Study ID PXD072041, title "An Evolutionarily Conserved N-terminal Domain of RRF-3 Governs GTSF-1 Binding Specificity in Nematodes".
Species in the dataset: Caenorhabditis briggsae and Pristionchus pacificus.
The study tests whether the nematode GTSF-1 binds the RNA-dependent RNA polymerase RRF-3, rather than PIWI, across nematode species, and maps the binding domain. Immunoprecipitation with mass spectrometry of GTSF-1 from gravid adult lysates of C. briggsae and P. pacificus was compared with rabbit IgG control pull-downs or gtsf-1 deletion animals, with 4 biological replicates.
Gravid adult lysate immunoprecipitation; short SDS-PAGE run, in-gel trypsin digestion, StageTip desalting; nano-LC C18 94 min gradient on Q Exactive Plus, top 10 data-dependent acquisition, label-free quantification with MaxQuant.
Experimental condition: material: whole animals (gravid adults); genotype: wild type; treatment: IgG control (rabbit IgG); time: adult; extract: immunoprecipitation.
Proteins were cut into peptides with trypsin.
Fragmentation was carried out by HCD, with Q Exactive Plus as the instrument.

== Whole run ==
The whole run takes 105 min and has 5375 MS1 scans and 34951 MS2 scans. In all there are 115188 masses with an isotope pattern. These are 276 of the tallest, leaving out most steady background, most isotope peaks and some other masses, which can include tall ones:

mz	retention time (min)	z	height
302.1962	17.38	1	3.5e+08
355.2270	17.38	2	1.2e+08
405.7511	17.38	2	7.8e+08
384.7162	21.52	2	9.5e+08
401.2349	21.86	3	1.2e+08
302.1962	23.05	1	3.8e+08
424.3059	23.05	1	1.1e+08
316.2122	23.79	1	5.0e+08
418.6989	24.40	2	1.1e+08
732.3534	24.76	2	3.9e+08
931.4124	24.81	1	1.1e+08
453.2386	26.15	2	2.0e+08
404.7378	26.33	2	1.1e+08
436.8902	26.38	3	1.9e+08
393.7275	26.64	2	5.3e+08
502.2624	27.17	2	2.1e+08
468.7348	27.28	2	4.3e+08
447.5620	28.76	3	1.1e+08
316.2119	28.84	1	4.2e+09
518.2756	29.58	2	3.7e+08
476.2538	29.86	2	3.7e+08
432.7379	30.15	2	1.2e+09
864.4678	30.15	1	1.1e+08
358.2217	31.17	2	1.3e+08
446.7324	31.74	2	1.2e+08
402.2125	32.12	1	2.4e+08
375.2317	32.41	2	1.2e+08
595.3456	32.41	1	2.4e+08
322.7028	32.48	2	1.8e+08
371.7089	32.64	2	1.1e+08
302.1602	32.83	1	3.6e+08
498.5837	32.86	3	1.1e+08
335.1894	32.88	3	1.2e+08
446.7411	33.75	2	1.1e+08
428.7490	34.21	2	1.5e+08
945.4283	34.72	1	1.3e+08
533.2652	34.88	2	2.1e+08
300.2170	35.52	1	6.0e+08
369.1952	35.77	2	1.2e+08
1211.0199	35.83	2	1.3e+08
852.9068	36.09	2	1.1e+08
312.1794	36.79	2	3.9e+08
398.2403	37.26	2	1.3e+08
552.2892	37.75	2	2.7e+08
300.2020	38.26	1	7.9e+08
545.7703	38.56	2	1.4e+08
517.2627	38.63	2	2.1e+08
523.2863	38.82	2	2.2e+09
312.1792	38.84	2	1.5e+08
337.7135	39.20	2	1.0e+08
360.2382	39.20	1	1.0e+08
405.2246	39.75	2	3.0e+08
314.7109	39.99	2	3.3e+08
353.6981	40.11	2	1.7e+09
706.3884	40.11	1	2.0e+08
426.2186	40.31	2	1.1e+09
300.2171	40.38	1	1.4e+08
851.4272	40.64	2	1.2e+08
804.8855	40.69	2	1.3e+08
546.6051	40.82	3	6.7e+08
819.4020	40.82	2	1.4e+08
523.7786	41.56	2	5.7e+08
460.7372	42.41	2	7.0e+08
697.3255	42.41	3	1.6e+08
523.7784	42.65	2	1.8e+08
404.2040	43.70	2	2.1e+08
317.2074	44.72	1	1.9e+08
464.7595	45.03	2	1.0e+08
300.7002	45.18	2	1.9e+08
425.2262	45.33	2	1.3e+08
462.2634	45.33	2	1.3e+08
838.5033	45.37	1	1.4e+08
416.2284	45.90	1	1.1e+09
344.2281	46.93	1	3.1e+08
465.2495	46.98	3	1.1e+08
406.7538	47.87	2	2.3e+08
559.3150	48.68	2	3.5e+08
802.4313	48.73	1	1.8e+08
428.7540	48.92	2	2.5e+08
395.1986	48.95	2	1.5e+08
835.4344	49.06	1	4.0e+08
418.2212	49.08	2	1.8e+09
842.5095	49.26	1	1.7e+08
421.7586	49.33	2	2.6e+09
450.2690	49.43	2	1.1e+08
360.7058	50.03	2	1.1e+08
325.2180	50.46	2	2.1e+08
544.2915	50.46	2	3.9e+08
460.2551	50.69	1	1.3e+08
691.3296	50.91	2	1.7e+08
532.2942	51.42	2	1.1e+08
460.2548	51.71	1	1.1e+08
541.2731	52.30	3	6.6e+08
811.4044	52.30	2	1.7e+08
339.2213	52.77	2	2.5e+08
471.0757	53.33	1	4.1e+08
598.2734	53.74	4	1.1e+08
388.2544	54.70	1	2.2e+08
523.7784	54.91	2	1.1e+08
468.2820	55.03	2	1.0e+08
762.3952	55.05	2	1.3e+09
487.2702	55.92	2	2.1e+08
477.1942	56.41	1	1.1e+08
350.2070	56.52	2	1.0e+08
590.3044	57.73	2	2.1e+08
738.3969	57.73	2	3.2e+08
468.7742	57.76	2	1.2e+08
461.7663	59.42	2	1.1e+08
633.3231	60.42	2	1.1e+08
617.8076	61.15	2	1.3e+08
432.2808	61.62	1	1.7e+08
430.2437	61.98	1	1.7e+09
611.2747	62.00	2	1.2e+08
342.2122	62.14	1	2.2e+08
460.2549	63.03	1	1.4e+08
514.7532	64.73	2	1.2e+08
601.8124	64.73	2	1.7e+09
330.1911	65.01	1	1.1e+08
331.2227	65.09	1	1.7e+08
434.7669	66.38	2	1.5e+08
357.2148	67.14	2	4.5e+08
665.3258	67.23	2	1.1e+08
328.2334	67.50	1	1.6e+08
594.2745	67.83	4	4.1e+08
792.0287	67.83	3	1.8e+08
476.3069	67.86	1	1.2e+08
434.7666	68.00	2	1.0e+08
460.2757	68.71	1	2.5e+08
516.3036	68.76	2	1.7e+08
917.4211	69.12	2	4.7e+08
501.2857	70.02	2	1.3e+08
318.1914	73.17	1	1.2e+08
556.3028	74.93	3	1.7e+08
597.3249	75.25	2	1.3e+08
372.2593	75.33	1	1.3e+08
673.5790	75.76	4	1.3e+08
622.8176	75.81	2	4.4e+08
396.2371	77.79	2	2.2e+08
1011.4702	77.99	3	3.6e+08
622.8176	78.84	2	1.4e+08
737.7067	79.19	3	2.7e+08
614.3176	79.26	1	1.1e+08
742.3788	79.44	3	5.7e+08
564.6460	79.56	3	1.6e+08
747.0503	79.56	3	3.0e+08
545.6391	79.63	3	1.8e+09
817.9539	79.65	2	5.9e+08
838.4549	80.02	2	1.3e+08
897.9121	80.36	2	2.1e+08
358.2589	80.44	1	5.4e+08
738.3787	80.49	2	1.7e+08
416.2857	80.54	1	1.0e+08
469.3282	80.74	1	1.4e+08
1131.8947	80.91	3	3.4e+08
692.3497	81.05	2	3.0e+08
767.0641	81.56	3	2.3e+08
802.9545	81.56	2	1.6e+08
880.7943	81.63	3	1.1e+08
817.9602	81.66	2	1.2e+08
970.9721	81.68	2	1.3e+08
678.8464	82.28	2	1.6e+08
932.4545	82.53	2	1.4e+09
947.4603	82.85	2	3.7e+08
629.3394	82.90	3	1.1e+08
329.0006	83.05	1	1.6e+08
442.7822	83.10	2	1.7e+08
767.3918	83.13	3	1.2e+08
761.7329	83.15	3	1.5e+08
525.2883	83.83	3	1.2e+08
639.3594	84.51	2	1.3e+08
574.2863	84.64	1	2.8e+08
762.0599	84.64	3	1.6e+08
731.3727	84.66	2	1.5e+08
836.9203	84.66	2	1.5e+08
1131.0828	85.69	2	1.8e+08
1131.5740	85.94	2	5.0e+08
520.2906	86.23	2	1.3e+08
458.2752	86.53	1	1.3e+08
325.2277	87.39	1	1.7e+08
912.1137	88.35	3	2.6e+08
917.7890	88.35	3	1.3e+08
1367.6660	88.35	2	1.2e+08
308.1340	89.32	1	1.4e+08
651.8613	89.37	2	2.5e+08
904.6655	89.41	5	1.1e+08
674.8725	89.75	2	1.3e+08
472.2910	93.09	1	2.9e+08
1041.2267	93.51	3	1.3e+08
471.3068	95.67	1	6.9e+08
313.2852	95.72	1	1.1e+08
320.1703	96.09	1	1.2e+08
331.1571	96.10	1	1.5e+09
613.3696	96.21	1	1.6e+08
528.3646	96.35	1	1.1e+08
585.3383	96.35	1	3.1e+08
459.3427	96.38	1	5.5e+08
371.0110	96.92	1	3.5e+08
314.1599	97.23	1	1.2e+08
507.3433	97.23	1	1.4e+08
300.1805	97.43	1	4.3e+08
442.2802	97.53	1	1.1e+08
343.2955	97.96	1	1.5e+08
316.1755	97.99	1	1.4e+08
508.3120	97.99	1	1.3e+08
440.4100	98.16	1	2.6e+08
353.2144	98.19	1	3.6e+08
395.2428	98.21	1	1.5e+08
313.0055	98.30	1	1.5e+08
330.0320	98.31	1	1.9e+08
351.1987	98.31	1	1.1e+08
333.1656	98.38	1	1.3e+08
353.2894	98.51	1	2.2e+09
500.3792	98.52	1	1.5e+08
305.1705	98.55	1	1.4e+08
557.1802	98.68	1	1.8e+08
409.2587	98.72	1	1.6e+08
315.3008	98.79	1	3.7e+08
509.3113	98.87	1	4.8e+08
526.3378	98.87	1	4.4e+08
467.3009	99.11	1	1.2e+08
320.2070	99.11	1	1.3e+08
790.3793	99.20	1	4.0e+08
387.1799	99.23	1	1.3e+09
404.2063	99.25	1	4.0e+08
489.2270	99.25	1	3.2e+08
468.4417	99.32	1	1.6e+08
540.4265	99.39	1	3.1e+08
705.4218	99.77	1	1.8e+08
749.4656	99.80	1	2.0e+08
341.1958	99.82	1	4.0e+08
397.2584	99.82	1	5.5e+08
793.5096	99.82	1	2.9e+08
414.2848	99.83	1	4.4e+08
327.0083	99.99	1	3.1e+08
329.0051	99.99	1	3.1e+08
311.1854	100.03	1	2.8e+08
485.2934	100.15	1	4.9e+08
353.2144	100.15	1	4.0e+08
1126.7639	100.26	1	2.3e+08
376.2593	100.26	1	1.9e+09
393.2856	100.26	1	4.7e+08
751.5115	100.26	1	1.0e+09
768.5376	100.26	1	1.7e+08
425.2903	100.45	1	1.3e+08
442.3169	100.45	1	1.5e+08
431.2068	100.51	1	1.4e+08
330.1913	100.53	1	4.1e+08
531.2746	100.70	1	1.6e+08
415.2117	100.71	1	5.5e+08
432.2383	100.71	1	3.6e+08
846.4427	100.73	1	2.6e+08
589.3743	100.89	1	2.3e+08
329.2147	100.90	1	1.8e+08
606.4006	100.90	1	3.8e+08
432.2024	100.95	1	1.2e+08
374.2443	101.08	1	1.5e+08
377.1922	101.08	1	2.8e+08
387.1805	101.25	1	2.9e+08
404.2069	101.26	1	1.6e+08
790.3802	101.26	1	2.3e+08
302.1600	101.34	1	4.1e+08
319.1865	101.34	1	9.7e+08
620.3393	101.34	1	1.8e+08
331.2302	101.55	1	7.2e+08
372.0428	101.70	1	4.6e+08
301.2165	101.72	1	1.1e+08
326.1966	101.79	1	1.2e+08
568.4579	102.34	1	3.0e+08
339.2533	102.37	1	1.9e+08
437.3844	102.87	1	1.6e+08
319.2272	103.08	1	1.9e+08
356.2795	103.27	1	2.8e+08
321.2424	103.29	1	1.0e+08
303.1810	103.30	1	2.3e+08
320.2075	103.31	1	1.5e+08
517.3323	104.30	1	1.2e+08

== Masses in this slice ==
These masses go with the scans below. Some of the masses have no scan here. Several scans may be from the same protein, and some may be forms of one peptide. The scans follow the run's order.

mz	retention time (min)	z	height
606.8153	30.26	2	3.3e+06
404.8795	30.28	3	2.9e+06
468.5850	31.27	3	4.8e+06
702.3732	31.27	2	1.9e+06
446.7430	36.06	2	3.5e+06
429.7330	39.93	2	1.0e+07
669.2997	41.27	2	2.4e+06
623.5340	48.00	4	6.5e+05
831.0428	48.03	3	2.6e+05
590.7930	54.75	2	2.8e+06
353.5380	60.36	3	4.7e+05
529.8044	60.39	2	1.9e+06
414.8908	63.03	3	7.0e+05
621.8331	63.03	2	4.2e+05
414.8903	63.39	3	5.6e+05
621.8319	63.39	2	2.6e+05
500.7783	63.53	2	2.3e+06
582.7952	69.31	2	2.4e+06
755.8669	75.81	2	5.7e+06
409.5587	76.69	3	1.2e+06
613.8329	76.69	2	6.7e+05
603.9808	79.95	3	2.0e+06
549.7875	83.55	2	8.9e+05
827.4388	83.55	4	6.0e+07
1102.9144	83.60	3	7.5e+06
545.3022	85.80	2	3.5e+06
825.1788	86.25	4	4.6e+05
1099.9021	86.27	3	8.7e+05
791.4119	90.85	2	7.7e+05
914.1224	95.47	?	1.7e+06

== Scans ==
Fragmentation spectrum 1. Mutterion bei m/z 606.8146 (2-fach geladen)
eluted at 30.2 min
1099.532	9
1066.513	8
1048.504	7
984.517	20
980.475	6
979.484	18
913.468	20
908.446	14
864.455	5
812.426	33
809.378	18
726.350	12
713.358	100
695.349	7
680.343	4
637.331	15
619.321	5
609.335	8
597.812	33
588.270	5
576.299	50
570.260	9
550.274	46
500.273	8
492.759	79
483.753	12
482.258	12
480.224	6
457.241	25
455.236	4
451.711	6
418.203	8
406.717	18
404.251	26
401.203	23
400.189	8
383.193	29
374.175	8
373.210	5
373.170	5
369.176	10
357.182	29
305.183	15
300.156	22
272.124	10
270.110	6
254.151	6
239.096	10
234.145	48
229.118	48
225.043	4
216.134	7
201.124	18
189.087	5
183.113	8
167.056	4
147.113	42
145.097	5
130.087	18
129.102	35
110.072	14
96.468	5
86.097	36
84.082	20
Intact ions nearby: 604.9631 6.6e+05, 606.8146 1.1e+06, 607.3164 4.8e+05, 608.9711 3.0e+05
Peak annotations: immonium K-NH3 (84.08), immonium L/I (86.10), immonium H (110.07), y1-H2O (129.10), y1-NH3 (130.09), y1 (147.11), a2 (201.12), y2-H2O (216.13), b2 (229.12), y2 (234.15), GDV internal (272.12), b3 (300.16), y3 (305.18), y7²⁺ (357.18), DVAS internal (373.17), a4 (373.21), b4-H2O (383.19), b4 (401.20), y4 (404.25), y8²⁺ (406.72), y9²⁺ (457.24), b5-H2O (482.26), y10-H2O²⁺ (483.75), y10²⁺ (492.76), b5 (500.27), y11²⁺ (550.27), y6 (576.30), precursor-H2O²⁺ (597.81), a6 (609.34), b6-H2O (619.32), b6 (637.33), y7-H2O (695.35), y7 (713.36), b8 (809.38), y8 (812.43), b9 (908.45), y9 (913.47), b10 (979.48), y10 (984.52), b11-H2O (1048.50), b11 (1066.51), y11 (1099.53)
Match: LDATVHGDVASK
Match confidence: 0.99
Other possibilities: none

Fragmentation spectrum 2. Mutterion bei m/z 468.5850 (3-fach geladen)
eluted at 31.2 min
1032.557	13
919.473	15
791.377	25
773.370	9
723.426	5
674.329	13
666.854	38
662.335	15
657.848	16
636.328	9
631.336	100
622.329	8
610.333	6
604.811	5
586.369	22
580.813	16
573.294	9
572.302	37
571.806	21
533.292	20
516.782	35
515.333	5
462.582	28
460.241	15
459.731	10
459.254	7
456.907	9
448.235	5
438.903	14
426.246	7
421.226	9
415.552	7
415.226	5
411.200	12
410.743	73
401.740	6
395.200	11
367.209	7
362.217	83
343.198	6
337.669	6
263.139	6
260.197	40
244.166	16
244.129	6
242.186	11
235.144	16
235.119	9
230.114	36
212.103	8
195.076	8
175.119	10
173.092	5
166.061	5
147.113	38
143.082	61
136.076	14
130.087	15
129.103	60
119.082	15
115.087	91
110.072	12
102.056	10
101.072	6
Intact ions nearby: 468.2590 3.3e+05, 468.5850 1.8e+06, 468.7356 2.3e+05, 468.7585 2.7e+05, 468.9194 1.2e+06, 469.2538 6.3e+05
Peak annotations: immonium Q (101.07), immonium E (102.06), a2 (115.09), y1-H2O (129.10), y1-NH3 (130.09), b2 (143.08), y1 (147.11), AT internal (173.09), TQ-H2O internal (212.10), TQ internal (230.11), y2-H2O (242.19), b3 (244.13), y2 (260.20), TQL internal (343.20), y11³⁺ (421.23), y8²⁺ (460.24), precursor-H2O³⁺ (462.58), y9²⁺ (516.78), y5 (533.29), y10-H2O²⁺ (571.81), y10-NH3²⁺ (572.30), y10²⁺ (580.81), y11-H2O²⁺ (622.33), y11²⁺ (631.34), y12-H2O²⁺ (657.85), y6 (662.34), y12²⁺ (666.85), y7-H2O (773.37), y7 (791.38), y8 (919.47), y9 (1032.56)
Match: AATQLKEEGSEIK
Match confidence: 0.99
Other possibilities: none

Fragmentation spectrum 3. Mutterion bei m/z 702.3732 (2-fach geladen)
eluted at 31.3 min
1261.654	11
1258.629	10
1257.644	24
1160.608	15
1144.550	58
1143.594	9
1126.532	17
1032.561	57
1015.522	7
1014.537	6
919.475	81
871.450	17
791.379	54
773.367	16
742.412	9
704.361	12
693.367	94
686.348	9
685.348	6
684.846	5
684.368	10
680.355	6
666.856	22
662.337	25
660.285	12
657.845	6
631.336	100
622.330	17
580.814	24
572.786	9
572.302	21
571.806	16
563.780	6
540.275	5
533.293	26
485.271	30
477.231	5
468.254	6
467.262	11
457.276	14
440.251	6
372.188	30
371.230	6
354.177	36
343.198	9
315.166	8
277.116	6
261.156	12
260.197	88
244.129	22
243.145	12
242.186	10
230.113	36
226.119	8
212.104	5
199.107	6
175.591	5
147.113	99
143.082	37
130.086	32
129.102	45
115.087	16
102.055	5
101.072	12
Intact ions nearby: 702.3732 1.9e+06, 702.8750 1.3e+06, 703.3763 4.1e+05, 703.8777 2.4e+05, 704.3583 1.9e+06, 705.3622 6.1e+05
The same neutral mass as scan 2, at another charge and at about the same time. Recurring here: scan 2's y5, y6, y7, y8, y9, y10²⁺, y11²⁺ and y12²⁺.
Peak annotations: immonium Q (101.07), immonium E (102.06), a2 (115.09), y1-H2O (129.10), y1-NH3 (130.09), b2 (143.08), y1 (147.11), TQ-H2O internal (212.10), b3-H2O (226.12), TQ internal (230.11), y2-H2O (242.19), b3 (244.13), y2 (260.20), TQL internal (343.20), b4-H2O (354.18), y3-H2O (371.23), b4 (372.19), a5 (457.28), b5-H2O (467.26), b5 (485.27), y5 (533.29), b11-H2O²⁺ (563.78), y10-H2O²⁺ (571.81), y10-NH3²⁺ (572.30), b11²⁺ (572.79), y10²⁺ (580.81), y11-H2O²⁺ (622.33), y11²⁺ (631.34), y12-H2O²⁺ (657.85), y6 (662.34), y12²⁺ (666.86), precursor-H2O²⁺ (693.37), b7 (742.41), y7-H2O (773.37), y7 (791.38), b8 (871.45), y8 (919.48), y9-H2O (1014.54), y9 (1032.56), b11-H2O (1126.53), y10-NH3 (1143.59), b11 (1144.55), y10 (1160.61), b12 (1257.64), y11 (1261.65)
Match: AATQLKEEGSEIK
Match confidence: 0.99
Other possibilities: none

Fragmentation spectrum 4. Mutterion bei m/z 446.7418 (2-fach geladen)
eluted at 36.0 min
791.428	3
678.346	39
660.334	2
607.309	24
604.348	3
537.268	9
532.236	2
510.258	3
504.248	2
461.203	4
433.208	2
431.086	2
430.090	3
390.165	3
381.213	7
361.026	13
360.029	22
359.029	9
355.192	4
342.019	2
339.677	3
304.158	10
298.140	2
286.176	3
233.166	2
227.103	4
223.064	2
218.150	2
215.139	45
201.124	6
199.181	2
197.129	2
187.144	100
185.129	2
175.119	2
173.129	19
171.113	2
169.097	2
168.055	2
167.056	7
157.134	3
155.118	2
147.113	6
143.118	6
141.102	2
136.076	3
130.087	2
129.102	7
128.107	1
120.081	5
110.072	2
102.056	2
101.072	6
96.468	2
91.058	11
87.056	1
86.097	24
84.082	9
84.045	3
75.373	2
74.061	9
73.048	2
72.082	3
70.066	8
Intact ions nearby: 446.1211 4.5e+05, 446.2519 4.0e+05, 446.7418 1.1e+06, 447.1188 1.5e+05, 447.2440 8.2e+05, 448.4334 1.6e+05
Peak annotations: immonium P (70.07), a1 (74.06), immonium E-H2O (84.05), immonium K-NH3 (84.08), immonium L/I (86.10), immonium E (102.06), y1-H2O (129.10), y1-NH3 (130.09), immonium Y (136.08), AP-CO internal (141.10), y1 (147.11), LA-CO internal (157.13), AP internal (169.10), LA internal (185.13), a2 (187.14), b2-H2O (197.13), y2-NH3 (201.12), b2 (215.14), y2 (218.15), PE internal (227.10), b3 (286.18), APE internal (298.14), y5²⁺ (304.16), y6²⁺ (339.68), y3 (381.21), PEY internal (390.17), APEY internal (461.20), y4 (510.26), y5 (607.31), y6-H2O (660.33), y6 (678.35), y7 (791.43)
Match: TLAPEYAK
Match confidence: 0.99
Other possibilities: none

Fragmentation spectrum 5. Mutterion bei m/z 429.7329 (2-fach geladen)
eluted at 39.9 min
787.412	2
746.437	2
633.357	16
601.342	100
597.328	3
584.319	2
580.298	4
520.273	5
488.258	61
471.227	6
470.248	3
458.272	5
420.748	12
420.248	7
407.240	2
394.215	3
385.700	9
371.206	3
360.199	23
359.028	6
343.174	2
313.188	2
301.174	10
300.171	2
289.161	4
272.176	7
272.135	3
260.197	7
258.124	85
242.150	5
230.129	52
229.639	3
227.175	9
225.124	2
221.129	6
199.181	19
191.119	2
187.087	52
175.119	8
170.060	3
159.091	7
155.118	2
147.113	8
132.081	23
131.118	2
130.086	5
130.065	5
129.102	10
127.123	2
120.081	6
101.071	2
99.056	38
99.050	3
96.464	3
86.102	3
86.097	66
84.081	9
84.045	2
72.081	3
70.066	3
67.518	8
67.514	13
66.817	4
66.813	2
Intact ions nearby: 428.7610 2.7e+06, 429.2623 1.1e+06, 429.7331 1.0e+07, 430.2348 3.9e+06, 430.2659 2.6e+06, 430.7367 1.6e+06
Peak annotations: immonium Q-NH3 (84.05), immonium L/I (86.10), immonium Q (101.07), immonium W (159.09), y1 (175.12), a2 (230.13), IQ internal (242.15), b2 (258.12), y2-NH3 (272.14), WI-CO internal (272.18), y2 (289.16), WI internal (300.17), y5²⁺ (301.17), IQA internal (313.19), y3-NH3 (343.17), y3 (360.20), b3 (371.21), y6-NH3²⁺ (385.70), y6²⁺ (394.22), y4-H2O (470.25), y4-NH3 (471.23), y4 (488.26), y5-NH3 (584.32), y5 (601.34)
Match: AWIQANR
Match confidence: 0.99
Other possibilities: none

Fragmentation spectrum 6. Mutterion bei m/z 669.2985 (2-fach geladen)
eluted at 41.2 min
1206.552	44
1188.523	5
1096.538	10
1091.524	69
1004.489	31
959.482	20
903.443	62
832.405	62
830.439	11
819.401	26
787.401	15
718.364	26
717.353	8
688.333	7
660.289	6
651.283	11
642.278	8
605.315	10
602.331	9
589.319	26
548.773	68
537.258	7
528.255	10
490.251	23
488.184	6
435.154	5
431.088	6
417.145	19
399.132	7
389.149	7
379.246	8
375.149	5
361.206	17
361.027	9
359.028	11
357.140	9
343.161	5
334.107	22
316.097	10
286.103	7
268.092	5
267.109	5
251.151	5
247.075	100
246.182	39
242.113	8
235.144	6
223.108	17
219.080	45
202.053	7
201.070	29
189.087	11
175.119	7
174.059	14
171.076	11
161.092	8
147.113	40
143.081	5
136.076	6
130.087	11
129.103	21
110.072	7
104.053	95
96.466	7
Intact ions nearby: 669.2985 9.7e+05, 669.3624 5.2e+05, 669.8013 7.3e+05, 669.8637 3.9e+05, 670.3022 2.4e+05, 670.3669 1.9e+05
Peak annotations: immonium M (104.05), y1-H2O (129.10), y1-NH3 (130.09), y1 (147.11), ST-CO internal (161.09), ST-H2O internal (171.08), ST internal (189.09), a2 (219.08), y2 (246.18), b2 (247.08), b3-H2O (316.10), b3 (334.11), NEV internal (343.16), y3 (361.21), DSTA internal (375.15), b4-H2O (417.15), b4 (435.15), b5-H2O (488.18), y4 (490.25), y10-H2O²⁺ (537.26), y5 (589.32), precursor-H2O²⁺ (660.29), y6 (718.36), y7 (832.41), y8 (903.44), y9 (1004.49), y10 (1091.52), y11 (1206.55)
Match: MDSTANEVEDVK
Match confidence: 0.99
Other possibilities: none
Probable second peptide in the scan: KLHELDLENAR (2+, m/z 669.36): y1 (175.12), b3 (379.25), y6 (717.35), y7 (830.44), y8 (959.48), y9 (1096.54)

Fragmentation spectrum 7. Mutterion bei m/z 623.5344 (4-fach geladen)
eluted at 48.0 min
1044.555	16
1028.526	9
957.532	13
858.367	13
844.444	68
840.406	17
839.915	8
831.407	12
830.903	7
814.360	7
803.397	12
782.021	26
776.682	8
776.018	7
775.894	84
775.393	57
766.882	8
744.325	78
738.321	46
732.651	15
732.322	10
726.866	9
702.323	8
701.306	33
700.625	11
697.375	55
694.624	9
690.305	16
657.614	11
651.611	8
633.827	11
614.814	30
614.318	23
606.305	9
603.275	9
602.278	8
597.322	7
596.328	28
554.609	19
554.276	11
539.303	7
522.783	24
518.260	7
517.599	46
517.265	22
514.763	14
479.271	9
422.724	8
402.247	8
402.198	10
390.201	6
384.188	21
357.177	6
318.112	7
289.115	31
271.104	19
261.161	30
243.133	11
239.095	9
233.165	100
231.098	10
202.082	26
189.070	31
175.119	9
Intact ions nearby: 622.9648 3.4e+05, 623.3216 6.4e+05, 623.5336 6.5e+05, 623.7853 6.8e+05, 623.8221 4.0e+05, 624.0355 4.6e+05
Peak annotations: a2 (233.17), y2-H2O (243.13), b2 (261.16), b3 (390.20), y19³⁺ (701.31), b20³⁺ (744.33), y21³⁺ (782.02), y7 (814.36), y15²⁺ (858.37)
Match: FLESNGKGEEAEEEKEEGHTEL
Match confidence: 0.90
Other possibilities: none

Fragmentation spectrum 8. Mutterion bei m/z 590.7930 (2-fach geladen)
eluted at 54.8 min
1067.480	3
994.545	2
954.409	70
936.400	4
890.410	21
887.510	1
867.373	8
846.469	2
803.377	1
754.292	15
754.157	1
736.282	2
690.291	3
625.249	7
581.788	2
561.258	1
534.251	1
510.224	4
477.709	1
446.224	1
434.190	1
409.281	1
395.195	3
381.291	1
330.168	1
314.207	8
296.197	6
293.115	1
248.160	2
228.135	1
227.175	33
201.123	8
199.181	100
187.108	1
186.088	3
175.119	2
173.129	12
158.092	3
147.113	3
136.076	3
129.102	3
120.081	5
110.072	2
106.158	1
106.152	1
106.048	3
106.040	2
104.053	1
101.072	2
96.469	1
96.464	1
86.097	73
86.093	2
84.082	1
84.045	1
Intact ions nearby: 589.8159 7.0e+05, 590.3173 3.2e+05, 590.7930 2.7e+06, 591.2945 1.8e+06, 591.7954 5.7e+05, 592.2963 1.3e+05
Peak annotations: immonium E-H2O (84.05), immonium K-NH3 (84.08), immonium L/I (86.10), immonium M (104.05), y1-H2O (129.10), y1 (147.11), IS-CO internal (173.13), a2 (199.18), IS internal (201.12), b2 (227.18), y2 (248.16), b3-H2O (296.20), b3 (314.21), SLE internal (330.17), y3 (395.20), b4-H2O (409.28), y7²⁺ (434.19), y4-CH4SO (446.22), y8²⁺ (477.71), y4 (510.22), y9²⁺ (534.25), precursor-H2O²⁺ (581.79), y5 (625.25), y6-CH4SO (690.29), y6-H2O (736.28), y6 (754.29), y7-CH4SO (803.38), y7 (867.37), y8-CH4SO (890.41), y8-H2O (936.40), y8 (954.41), y9 (1067.48)
Match: LISLEDDM[Oxidation]TK
Match confidence: 0.99
Other possibilities: none

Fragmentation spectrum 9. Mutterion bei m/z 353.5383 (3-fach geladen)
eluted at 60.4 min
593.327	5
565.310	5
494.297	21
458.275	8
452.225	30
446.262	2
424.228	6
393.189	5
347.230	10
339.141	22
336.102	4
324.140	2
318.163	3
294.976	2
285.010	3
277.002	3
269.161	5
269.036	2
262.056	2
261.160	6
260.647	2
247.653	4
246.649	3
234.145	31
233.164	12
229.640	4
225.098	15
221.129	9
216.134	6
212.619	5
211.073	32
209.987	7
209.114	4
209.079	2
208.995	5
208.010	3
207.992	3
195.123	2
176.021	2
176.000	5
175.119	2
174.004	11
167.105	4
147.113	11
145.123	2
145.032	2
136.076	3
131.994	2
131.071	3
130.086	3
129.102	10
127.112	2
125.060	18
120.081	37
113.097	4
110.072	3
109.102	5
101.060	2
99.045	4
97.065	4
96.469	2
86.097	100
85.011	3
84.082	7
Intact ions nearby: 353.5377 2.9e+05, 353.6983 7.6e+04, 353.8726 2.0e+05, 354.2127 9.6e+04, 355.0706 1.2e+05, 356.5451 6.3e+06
Peak annotations: immonium K-NH3 (84.08), immonium L/I (86.10), immonium H (110.07), immonium F (120.08), y1-H2O (129.10), y1-NH3 (130.09), y1 (147.11), y2-H2O (216.13), b2 (225.10), LF-CO internal (233.16), y2 (234.15), y4²⁺ (247.65), LF internal (261.16), b3 (339.14), y3 (347.23), a4 (424.23), b4 (452.23), y4 (494.30), b5 (565.31)
Match: SHNLLFISK
Match confidence: 0.99
Other possibilities: none

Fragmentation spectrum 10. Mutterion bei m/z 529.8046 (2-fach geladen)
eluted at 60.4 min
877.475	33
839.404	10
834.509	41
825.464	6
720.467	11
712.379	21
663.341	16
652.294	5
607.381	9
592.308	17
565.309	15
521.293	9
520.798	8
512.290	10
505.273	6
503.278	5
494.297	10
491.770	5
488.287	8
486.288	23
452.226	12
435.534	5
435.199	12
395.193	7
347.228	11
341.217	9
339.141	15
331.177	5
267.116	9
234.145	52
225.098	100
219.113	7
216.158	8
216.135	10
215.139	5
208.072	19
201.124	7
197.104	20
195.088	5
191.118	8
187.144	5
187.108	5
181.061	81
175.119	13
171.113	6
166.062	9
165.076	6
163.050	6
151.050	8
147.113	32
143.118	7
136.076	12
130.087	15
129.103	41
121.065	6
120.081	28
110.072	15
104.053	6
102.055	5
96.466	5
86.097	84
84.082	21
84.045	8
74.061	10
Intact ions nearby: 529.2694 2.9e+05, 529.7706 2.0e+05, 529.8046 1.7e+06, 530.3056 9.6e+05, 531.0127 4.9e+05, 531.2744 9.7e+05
Same neutral mass as scan 9, in a different charge state and at about the same time. Recurring here: that scan's b2, b3, b4, b5, y1, y2, y3 and y4.
Peak annotations: immonium K-NH3 (84.08), immonium L/I (86.10), immonium H (110.07), immonium F (120.08), y1-H2O (129.10), y1-NH3 (130.09), y1 (147.11), a2 (197.10), IS internal (201.12), y2-H2O (216.14), b2 (225.10), y2 (234.15), b3 (339.14), NLL internal (341.22), y3 (347.23), b4-NH3 (435.20), b4 (452.23), y8²⁺ (486.29), NLLF internal (488.29), y4 (494.30), precursor-H2O²⁺ (520.80), precursor-NH3²⁺ (521.29), b5 (565.31), y5 (607.38), b6 (712.38), y6 (720.47), b7 (825.46), y7 (834.51)
Match: SHNLLFISK
Match confidence: 0.99
Other possibilities: none

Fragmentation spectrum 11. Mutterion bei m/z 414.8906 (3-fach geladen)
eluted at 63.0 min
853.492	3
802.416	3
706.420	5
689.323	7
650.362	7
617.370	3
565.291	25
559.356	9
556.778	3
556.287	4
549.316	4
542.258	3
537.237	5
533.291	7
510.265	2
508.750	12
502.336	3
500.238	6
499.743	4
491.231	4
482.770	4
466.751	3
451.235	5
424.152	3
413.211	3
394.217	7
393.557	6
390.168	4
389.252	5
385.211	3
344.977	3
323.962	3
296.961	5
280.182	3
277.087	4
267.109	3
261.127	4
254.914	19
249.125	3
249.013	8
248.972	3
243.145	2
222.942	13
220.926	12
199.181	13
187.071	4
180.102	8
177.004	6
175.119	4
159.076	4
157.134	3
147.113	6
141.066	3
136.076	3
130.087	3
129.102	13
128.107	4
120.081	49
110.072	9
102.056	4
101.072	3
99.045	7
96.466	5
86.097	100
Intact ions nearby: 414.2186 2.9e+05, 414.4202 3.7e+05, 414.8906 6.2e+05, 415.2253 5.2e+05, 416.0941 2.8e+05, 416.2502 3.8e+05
Peak annotations: immonium L/I (86.10), immonium E (102.06), immonium F (120.08), y1-H2O (129.10), y1-NH3 (130.09), y1 (147.11), NK internal (243.15), b2 (261.13), M[Oxidation]E internal (277.09), y5²⁺ (280.18), y3 (389.25), b3 (390.17), precursor-CH4SO³⁺ (393.56), M[Oxidation]EF internal (424.15), y8-H2O²⁺ (482.77), y4 (502.34), y9-CH4SO²⁺ (533.29), b4 (537.24), y9-H2O²⁺ (556.29), y9-NH3²⁺ (556.78), y5 (559.36), y9²⁺ (565.29), y6 (706.42), y7 (853.49)
Match: IM[Oxidation]EFFGLNKK
Match confidence: 0.99
Other possibilities: none

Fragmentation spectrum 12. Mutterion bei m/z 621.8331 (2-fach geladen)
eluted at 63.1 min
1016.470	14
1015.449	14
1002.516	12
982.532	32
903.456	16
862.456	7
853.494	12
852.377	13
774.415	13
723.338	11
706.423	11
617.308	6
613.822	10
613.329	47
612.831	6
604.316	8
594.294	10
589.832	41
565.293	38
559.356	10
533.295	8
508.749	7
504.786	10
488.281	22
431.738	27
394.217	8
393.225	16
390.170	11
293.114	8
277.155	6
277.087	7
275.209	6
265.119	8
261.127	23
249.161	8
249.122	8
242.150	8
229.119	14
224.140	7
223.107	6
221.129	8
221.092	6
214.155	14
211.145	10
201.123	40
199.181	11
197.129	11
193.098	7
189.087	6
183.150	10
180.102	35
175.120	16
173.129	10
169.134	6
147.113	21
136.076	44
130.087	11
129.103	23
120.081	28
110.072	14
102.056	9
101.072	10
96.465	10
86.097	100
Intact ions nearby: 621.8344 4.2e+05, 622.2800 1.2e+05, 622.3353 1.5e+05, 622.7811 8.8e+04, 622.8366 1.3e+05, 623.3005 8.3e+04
The same neutral mass as scan 11, at another charge and at about the same time. Shared peaks include that scan's b2, b3, y1, y5, y6, y7 and y9²⁺.
Peak annotations: immonium L/I (86.10), immonium E (102.06), immonium F (120.08), y1-H2O (129.10), y1-NH3 (130.09), y1 (147.11), b2-CH4SO (197.13), b2 (261.13), y2 (275.21), b3 (390.17), y5 (559.36), y9²⁺ (565.29), precursor-CH4SO²⁺ (589.83), precursor-H2O²⁺ (612.83), y6 (706.42), y7 (853.49), y8 (982.53)
Match: IM[Oxidation]EFFGLNKK
Match confidence: 0.99
Other possibilities: none

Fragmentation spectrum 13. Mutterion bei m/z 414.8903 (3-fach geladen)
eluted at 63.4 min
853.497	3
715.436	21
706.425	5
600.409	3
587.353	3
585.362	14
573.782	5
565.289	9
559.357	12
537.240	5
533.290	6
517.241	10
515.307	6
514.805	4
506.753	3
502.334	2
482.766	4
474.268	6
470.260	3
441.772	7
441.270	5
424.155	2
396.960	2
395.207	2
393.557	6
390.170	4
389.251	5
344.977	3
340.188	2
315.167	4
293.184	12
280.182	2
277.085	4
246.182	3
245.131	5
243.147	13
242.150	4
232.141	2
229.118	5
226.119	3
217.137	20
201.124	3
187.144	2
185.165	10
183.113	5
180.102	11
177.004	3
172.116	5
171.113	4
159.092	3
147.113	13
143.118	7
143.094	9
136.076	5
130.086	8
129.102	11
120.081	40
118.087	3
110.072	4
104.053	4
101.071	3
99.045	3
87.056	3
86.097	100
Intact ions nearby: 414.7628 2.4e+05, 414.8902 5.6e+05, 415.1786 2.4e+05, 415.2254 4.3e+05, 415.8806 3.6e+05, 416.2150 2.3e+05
The same precursor as scan 11 and at about the same time. Shared peaks include scan 11's y1, y3, y4, y5, y5²⁺, y6, y7 and y9²⁺.
Peak annotations: immonium L/I (86.10), immonium N (87.06), immonium M (104.05), immonium F (120.08), y1-H2O (129.10), y1-NH3 (130.09), GL-CO internal (143.12), y1 (147.11), GL internal (171.11), NK internal (243.15), M[Oxidation]E internal (277.09), y5²⁺ (280.18), y3 (389.25), b3 (390.17), precursor-CH4SO³⁺ (393.56), M[Oxidation]EF internal (424.16), y8-H2O²⁺ (482.77), y4 (502.33), y9-CH4SO²⁺ (533.29), b4 (537.24), y5 (559.36), y9²⁺ (565.29), y6 (706.43), y7 (853.50)
Match: IM[Oxidation]EFFGLNKK
Match confidence: 0.99
Other possibilities: none

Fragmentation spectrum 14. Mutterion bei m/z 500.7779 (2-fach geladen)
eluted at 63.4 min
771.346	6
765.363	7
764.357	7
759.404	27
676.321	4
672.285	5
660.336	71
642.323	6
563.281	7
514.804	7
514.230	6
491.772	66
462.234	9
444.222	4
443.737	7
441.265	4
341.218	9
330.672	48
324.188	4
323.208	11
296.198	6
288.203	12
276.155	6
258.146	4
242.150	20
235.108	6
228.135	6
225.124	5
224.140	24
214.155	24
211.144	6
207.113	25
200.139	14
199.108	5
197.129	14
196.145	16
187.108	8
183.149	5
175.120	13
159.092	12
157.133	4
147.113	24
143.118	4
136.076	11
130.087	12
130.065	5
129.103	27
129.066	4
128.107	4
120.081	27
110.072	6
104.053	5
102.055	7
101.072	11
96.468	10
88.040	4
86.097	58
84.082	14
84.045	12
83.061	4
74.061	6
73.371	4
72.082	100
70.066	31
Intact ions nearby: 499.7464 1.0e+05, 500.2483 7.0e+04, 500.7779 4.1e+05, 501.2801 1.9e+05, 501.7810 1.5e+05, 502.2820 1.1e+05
Peak annotations: immonium P (70.07), immonium V (72.08), immonium T (74.06), immonium E-H2O (84.05), immonium K-NH3 (84.08), immonium L/I (86.10), a1 (101.07), immonium E (102.06), y1-H2O (129.10), y1-NH3 (130.09), y1 (147.11), immonium W (159.09), VP internal (197.13), PT internal (199.11), a2 (214.16), b2-H2O (224.14), b2-NH3 (225.12), b2 (242.15), y2-H2O (258.15), y2 (276.16), b3-H2O (323.21), y5²⁺ (330.67), b3 (341.22), y3-H2O (444.22), y3 (462.23), precursor-H2O²⁺ (491.77), PTWE internal (514.23), y4 (563.28), y5-H2O (642.32), y5 (660.34), y6 (759.40)
Match: QLVPTWEK
Match confidence: 0.99
Other possibilities: none

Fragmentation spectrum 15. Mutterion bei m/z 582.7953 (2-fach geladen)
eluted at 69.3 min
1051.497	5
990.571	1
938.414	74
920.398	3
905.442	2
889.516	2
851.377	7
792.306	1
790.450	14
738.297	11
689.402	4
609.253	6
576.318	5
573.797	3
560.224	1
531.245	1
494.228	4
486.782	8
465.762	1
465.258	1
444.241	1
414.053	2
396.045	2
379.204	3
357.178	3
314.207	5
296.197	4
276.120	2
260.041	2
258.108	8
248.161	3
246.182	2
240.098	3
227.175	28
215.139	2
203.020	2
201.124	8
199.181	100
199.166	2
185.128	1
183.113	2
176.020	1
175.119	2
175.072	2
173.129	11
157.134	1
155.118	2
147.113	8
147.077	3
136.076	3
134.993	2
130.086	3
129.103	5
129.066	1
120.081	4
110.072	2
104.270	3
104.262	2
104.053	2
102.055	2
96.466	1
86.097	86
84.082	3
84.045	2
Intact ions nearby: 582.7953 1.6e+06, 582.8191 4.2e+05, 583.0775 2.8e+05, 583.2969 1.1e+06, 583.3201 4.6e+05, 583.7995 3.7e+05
Against scan 8, this peptide measures about 16.00 Da lighter. Shared peaks include scan 8's b2, b3, y1 and y2. Shifted by that mass: that scan's y3 to 379.20, y4 to 494.23, y5 to 609.25, y6 to 738.30, y7 to 851.38.
Peak annotations: immonium E-H2O (84.05), immonium K-NH3 (84.08), immonium L/I (86.10), immonium E (102.06), immonium M (104.05), y1-H2O (129.10), y1-NH3 (130.09), y1 (147.11), IS-CO internal (173.13), IS-H2O internal (183.11), a2 (199.18), IS internal (201.12), b2 (227.18), y2 (248.16), b3-H2O (296.20), b3 (314.21), y3 (379.20), y4 (494.23), y5 (609.25), y6 (738.30), y7 (851.38), y8-H2O (920.40), y8 (938.41), y9 (1051.50)
Match: LISLEDDMTK
Match confidence: 0.99
Other possibilities: none

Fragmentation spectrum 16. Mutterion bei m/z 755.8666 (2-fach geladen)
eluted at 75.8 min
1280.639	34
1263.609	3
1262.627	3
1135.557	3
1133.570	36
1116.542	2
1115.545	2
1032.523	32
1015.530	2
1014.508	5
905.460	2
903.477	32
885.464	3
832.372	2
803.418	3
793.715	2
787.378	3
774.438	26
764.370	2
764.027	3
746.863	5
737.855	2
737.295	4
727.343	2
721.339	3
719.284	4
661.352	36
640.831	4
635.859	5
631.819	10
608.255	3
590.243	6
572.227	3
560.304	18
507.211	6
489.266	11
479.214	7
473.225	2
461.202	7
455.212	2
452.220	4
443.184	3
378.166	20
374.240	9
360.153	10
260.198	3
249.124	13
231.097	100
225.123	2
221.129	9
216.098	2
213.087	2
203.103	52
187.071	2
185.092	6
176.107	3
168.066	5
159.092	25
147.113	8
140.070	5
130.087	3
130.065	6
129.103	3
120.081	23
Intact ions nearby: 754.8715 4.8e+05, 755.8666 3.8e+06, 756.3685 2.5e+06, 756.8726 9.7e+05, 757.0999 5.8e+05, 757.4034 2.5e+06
Peak annotations: immonium F (120.08), y1-H2O (129.10), y1-NH3 (130.09), y1 (147.11), AD internal (187.07), a2 (203.10), b2-H2O (213.09), FT-CO internal (221.13), b2 (231.10), FT internal (249.12), y2 (260.20), b3-H2O (360.15), y3 (374.24), b3 (378.17), b4-H2O (461.20), TEEL internal (473.23), b4 (479.21), y4 (489.27), EFTE internal (507.21), y5 (560.30), b5-H2O (590.24), b5 (608.26), y11-H2O²⁺ (631.82), y6 (661.35), b6-H2O (719.28), b6 (737.30), precursor-H2O²⁺ (746.86), y7 (774.44), b7-H2O (832.37), y8-H2O (885.46), y8 (903.48), y9-H2O (1014.51), y9 (1032.52), y10-NH3 (1116.54), y10 (1133.57), y11-H2O (1262.63), y11-NH3 (1263.61), y11 (1280.64)
Match: TEFTEELTADNLK
Match confidence: 0.99
Other possibilities: none

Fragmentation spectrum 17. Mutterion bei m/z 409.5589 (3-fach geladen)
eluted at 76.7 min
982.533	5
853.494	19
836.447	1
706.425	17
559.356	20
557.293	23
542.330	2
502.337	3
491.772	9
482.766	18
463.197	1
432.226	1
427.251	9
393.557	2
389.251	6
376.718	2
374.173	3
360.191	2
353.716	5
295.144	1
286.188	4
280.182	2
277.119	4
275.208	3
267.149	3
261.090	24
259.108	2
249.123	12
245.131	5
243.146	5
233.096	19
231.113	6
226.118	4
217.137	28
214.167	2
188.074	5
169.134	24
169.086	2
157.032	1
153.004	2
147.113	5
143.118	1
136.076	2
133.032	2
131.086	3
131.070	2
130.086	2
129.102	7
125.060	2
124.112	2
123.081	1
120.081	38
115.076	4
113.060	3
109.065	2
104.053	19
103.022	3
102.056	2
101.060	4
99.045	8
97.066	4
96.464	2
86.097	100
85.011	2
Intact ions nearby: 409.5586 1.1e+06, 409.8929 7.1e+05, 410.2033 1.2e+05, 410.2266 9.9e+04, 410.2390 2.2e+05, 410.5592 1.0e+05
Compared with scan 13, this peptide measures about 15.99 Da lighter. Shared peaks include that scan's y1, y3, y4, y5, y5²⁺, y6 and y7. Shifted by that mass, divided by the ion's charge: that scan's b3 to 374.17, y9²⁺ to 557.29.
Peak annotations: immonium L/I (86.10), immonium E (102.06), immonium M (104.05), immonium F (120.08), y1-H2O (129.10), y1-NH3 (130.09), y1 (147.11), a2 (217.14), ME-CO internal (233.10), NK internal (243.15), b2 (245.13), EF-CO internal (249.12), EF-H2O internal (259.11), ME internal (261.09), FF-CO internal (267.15), y2 (275.21), EF internal (277.12), y5²⁺ (280.18), FF internal (295.14), y6²⁺ (353.72), b3 (374.17), y3 (389.25), y7²⁺ (427.25), FGLN internal (432.23), y8-H2O²⁺ (482.77), y8²⁺ (491.77), y4 (502.34), y5-NH3 (542.33), y9²⁺ (557.29), y5 (559.36), y6 (706.43), y7 (853.49), y8 (982.53)
Match: IMEFFGLNKK
Match confidence: 0.99
Other possibilities: none

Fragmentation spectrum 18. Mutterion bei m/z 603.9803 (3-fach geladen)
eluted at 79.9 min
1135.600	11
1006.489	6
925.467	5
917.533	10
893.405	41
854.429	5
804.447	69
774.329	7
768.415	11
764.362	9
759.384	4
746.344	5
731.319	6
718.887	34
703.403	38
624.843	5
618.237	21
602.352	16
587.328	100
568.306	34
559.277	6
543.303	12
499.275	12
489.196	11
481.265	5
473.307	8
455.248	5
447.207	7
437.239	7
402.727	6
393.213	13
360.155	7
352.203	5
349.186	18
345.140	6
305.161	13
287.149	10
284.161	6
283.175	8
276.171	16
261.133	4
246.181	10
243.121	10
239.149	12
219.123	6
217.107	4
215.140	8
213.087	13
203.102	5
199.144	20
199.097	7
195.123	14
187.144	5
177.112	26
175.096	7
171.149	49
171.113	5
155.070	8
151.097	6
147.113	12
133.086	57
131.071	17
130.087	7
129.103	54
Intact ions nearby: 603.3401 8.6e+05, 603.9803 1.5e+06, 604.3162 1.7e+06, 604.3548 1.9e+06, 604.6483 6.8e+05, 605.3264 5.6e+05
Peak annotations: y1-H2O (129.10), y1-NH3 (130.09), y1 (147.11), y2 (246.18), b2 (276.17), TEN internal (345.14), y6²⁺ (352.20), PDF internal (360.16), y7²⁺ (402.73), b7²⁺ (447.21), y4 (473.31), PDFE internal (489.20), y5 (602.35), y6 (703.40), b6 (764.36), y7 (804.45), b7 (893.41), y8 (917.53), b8 (1006.49)
Match: FKPDFEEITTENIVK
Match confidence: 0.99
Other possibilities: none

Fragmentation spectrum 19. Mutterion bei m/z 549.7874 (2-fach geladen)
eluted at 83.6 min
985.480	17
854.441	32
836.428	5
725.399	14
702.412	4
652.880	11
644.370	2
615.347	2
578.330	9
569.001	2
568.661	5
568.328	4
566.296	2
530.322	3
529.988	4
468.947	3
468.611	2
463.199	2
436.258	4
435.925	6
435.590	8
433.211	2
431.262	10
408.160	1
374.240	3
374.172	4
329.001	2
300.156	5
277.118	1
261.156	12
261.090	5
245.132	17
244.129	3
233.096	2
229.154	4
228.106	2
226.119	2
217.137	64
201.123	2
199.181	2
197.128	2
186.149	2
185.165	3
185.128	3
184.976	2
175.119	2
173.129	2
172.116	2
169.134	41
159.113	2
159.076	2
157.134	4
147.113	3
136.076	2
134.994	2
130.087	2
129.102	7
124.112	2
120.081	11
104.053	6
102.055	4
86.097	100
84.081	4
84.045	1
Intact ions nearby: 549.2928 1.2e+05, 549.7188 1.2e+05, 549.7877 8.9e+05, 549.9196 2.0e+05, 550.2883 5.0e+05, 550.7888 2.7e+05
Relative to scan 17, this peptide measures about 128.09 Da lighter. Shared peaks include that scan's b2, b3 and y1. Moved by the same mass: that scan's y3 to 261.16 (y2 here), y4 to 374.24 (y3 here), y5 to 431.26 (y4 here), y6 to 578.33 (y5 here), y7 to 725.40 (y6 here).
Peak annotations: immonium E-H2O (84.05), immonium K-NH3 (84.08), immonium L/I (86.10), immonium E (102.06), immonium M (104.05), immonium F (120.08), y1-H2O (129.10), y1-NH3 (130.09), y1 (147.11), a2 (217.14), ME-CO internal (233.10), y2-NH3 (244.13), b2 (245.13), ME internal (261.09), y2 (261.16), EF internal (277.12), b3 (374.17), y3 (374.24), MEF internal (408.16), y4 (431.26), y5 (578.33), y6 (725.40), y7-H2O (836.43), y7 (854.44), y8 (985.48)
Match: IMEFFGLNK
Match confidence: 0.99
Other possibilities: none

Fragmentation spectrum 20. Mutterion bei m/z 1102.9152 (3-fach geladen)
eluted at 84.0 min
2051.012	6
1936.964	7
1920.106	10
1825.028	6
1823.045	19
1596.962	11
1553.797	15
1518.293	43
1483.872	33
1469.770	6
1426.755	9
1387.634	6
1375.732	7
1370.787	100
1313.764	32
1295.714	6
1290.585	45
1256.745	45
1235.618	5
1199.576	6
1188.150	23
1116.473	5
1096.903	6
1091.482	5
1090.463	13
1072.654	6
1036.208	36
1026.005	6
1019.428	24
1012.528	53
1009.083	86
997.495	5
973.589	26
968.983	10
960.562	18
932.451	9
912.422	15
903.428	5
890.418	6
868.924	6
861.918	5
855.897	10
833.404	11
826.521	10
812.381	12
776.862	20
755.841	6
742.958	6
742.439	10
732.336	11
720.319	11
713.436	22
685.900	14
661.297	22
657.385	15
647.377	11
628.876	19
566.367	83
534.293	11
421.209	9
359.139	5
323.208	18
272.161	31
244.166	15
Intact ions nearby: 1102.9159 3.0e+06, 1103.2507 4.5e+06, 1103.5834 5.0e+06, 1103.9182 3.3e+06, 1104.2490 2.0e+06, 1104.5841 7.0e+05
Peak annotations: y2 (244.17), b3 (272.16), PPK internal (323.21), PTC[Carbamidomethyl] internal (359.14), PPPE internal (421.21), PPPEL internal (534.29), y5 (566.37), y11²⁺ (628.88), PPPELL internal (647.38), y12²⁺ (657.39), PSTC[Carbamidomethyl]SK internal (661.30), y13²⁺ (685.90), y6 (713.44), y14²⁺ (742.44), y7 (826.52), b16²⁺ (855.90), b17-H2O²⁺ (903.43), b9 (932.45), y18²⁺ (960.56), b18²⁺ (968.98), y8 (973.59), b19²⁺ (997.50), y19²⁺ (1009.08), y28³⁺ (1012.53), b20²⁺ (1026.01), y29³⁺ (1036.21), y9 (1072.65), y22²⁺ (1188.15), y11 (1256.75), b12 (1290.59), y24²⁺ (1295.71), y12 (1313.76), y13 (1370.79), y25²⁺ (1375.73), b13 (1387.63), y27²⁺ (1469.77), y14 (1483.87), y28²⁺ (1518.29), y15 (1596.96), y17 (1823.05), y18 (1920.11), b18 (1936.96), b20 (2051.01)
Match: TVAPSTC[Carbamidomethyl]SKPTC[Carbamidomethyl]PPPELLGGPSVFIFPPKPK
Match confidence: 0.99
Other possibilities: none

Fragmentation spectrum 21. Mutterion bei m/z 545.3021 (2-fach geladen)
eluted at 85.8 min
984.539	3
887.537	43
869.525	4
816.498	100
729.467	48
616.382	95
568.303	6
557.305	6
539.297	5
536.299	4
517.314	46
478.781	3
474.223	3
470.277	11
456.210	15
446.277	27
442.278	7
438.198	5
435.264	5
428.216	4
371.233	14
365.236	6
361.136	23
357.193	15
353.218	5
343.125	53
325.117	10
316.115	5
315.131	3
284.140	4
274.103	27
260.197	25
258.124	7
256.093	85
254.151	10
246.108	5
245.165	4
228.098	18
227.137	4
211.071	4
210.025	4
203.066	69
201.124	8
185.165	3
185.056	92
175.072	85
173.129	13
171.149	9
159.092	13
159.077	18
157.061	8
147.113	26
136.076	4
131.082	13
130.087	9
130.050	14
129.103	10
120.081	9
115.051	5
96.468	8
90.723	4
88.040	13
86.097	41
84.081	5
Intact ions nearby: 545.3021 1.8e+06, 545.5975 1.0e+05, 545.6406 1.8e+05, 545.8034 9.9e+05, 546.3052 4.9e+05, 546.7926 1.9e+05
Peak annotations: immonium K-NH3 (84.08), immonium L/I (86.10), a1 (88.04), y1-H2O (129.10), y1-NH3 (130.09), SA-CO internal (131.08), y1 (147.11), SA internal (159.08), immonium W (159.09), SI-CO internal (173.13), a2 (175.07), b2-H2O (185.06), SI internal (201.12), b2 (203.07), a3 (246.11), b3-H2O (256.09), AW internal (258.12), y2 (260.20), b3 (274.10), b4-H2O (343.13), VAW internal (357.19), b4 (361.14), y6²⁺ (365.24), ASIV internal (371.23), y8-H2O²⁺ (435.26), y3 (446.28), b5-H2O (456.21), IVAW internal (470.28), b5 (474.22), y9-H2O²⁺ (478.78), y4 (517.31), precursor-H2O²⁺ (536.30), y5 (616.38), y6 (729.47), y7 (816.50), y8-H2O (869.53), y8 (887.54)
Match: DSASIVAWLK
Match confidence: 0.99
Other possibilities: none

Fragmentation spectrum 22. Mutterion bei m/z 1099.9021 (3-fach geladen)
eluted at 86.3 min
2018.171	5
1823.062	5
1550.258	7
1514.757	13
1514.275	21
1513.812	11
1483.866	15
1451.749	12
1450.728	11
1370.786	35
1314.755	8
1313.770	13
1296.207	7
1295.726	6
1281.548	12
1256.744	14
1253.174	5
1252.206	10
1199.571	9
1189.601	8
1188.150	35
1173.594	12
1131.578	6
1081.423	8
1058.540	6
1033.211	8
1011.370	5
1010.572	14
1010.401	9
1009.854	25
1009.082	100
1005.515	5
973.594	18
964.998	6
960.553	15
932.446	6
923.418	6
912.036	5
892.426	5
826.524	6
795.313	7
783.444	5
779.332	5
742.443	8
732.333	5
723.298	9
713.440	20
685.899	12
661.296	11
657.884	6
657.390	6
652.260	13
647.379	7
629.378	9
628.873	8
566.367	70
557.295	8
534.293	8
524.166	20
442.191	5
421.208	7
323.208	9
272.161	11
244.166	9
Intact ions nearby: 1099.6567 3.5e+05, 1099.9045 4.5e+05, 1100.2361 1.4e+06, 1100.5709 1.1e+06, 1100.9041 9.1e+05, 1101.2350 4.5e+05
Compared with scan 20, this peptide measures about 9.04 Da lighter. The peaks in common include scan 20's y13²⁺, y14, y14²⁺, y17, y18²⁺, y19²⁺, y22²⁺ and y24²⁺. Moved by the same mass: scan 20's b9 to 923.42, b12 to 1281.55.
Peak annotations: y2 (244.17), b3 (272.16), PPK internal (323.21), PPPE internal (421.21), PSTC[Trioxidation]S internal (524.17), PPPEL internal (534.29), b6 (557.30), y5 (566.37), y11²⁺ (628.87), y11²⁺ isotope (629.38), PPPELL internal (647.38), PSTC[Trioxidation]SK internal (652.26), y12²⁺ (657.39), y13²⁺ (685.90), y6 (713.44), y14²⁺ (742.44), b8 (795.31), y7 (826.52), y17²⁺ (912.04), b9 (923.42), y18²⁺ (960.55), y8 (973.59), y19²⁺ (1009.08), y22²⁺ (1188.15), y23²⁺ (1252.21), y11 (1256.74), b12 (1281.55), y24²⁺ (1295.73), y12 (1313.77), y13 (1370.79), y14 (1483.87), y17 (1823.06)
Match: TVAPSTC[Trioxidation]SKPTC[Carbamidomethyl]PPPELLGGPSVFIFPPKPK
Match confidence: 0.90
Other possibilities: none

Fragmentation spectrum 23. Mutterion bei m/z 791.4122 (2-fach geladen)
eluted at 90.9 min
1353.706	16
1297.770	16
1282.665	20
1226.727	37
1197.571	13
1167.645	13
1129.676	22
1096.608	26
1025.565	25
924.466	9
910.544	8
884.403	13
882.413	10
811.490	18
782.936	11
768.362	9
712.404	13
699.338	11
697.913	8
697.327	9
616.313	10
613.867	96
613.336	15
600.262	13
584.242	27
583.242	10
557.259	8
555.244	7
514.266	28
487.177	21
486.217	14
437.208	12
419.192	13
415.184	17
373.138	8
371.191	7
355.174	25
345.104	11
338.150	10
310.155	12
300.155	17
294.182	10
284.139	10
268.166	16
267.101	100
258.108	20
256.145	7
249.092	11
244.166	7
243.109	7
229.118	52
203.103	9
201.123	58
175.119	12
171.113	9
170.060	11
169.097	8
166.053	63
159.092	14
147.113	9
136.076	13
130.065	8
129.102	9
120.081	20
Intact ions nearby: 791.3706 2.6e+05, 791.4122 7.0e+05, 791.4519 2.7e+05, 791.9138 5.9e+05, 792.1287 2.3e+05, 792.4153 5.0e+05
Peak annotations: immonium F (120.08), y1-H2O (129.10), immonium Y (136.08), y1 (147.11), a2 (201.12), b2 (229.12), ADA internal (258.11), y2 (294.18), b3 (300.16), LADA internal (371.19), DAAD internal (373.14), b4 (415.18), b5 (486.22), y4 (514.27), b6 (557.26), y5 (613.34), y6 (712.40), y8 (910.54), y9 (1025.57), y10 (1096.61), y11 (1167.65), y12 (1282.67), y13 (1353.71)
Match: DLADAADVVVVGYFK
Match confidence: 0.99
Other possibilities: none

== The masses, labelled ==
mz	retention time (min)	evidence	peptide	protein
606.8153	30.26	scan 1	LDATVHGDVASK	Protein disulfide-isomerase (A0A454Y1F8)
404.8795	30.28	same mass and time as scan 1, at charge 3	LDATVHGDVASK	Protein disulfide-isomerase (A0A454Y1F8)
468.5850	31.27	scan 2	AATQLKEEGSEIK	Protein disulfide-isomerase (A0A454Y1F8)
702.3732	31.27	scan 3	AATQLKEEGSEIK	Protein disulfide-isomerase (A0A454Y1F8)
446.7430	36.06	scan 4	TLAPEYAK	Protein disulfide-isomerase (A0A454Y1F8)
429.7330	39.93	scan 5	AWIQANR	Protein disulfide-isomerase (A0A454Y1F8)
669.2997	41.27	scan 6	MDSTANEVEDVK	Protein disulfide-isomerase (A0A454Y1F8)
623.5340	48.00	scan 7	FLESNGKGEEAEEEKEEGHTEL	Protein disulfide-isomerase (A0A454Y1F8)
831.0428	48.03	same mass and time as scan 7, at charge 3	FLESNGKGEEAEEEKEEGHTEL	Protein disulfide-isomerase (A0A454Y1F8)
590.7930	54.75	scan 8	LISLEDDM[Oxidation]TK	Protein disulfide-isomerase (A0A454Y1F8)
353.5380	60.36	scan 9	SHNLLFISK	Protein disulfide-isomerase (A0A454Y1F8)
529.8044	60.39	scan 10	SHNLLFISK	Protein disulfide-isomerase (A0A454Y1F8)
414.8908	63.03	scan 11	IM[Oxidation]EFFGLNKK	Protein disulfide-isomerase (A0A454Y1F8)
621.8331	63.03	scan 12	IM[Oxidation]EFFGLNKK	Protein disulfide-isomerase (A0A454Y1F8)
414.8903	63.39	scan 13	IM[Oxidation]EFFGLNKK	Protein disulfide-isomerase (A0A454Y1F8)
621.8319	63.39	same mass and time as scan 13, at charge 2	IM[Oxidation]EFFGLNKK	Protein disulfide-isomerase (A0A454Y1F8)
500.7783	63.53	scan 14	QLVPTWEK	Protein disulfide-isomerase (A0A454Y1F8)
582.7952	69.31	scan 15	LISLEDDMTK	Protein disulfide-isomerase (A0A454Y1F8)
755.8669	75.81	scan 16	TEFTEELTADNLK	Protein disulfide-isomerase (A0A454Y1F8)
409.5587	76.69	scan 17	IMEFFGLNKK	Protein disulfide-isomerase (A0A454Y1F8)
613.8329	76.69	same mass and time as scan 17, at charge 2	IMEFFGLNKK	Protein disulfide-isomerase (A0A454Y1F8)
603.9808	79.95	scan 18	FKPDFEEITTENIVK	Protein disulfide-isomerase (A0A454Y1F8)
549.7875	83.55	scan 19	IMEFFGLNK	Protein disulfide-isomerase (A0A454Y1F8)
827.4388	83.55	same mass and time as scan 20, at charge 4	TVAPSTC[Carbamidomethyl]SKPTC[Carbamidomethyl]PPPELLGGPSVFIFPPKPK	-
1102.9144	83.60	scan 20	TVAPSTC[Carbamidomethyl]SKPTC[Carbamidomethyl]PPPELLGGPSVFIFPPKPK	-
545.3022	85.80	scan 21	DSASIVAWLK	Protein disulfide-isomerase (A0A454Y1F8)
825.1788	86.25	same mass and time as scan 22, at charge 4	TVAPSTC[Trioxidation]SKPTC[Carbamidomethyl]PPPELLGGPSVFIFPPKPK	-
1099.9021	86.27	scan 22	TVAPSTC[Trioxidation]SKPTC[Carbamidomethyl]PPPELLGGPSVFIFPPKPK	-
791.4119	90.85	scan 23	DLADAADVVVVGYFK	Protein disulfide-isomerase (A0A454Y1F8)
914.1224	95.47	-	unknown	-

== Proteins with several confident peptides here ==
- Scans 1, 2, 3, 4, 5, 6, 7, 8, 9, 10, 11, 12, 13, 14, 15, 16, 17, 18, 19, 21 and 23: 15 peptides of Protein disulfide-isomerase (WBGene00277819, A0A454Y1F8, Pristionchus pacificus). These scans cover residues 63-83, 87-98, 123-132, 150-164, 216-235, 257-265, 303-312, 319-343, 404-411, 427-438 and 470-491 of its 491 residues.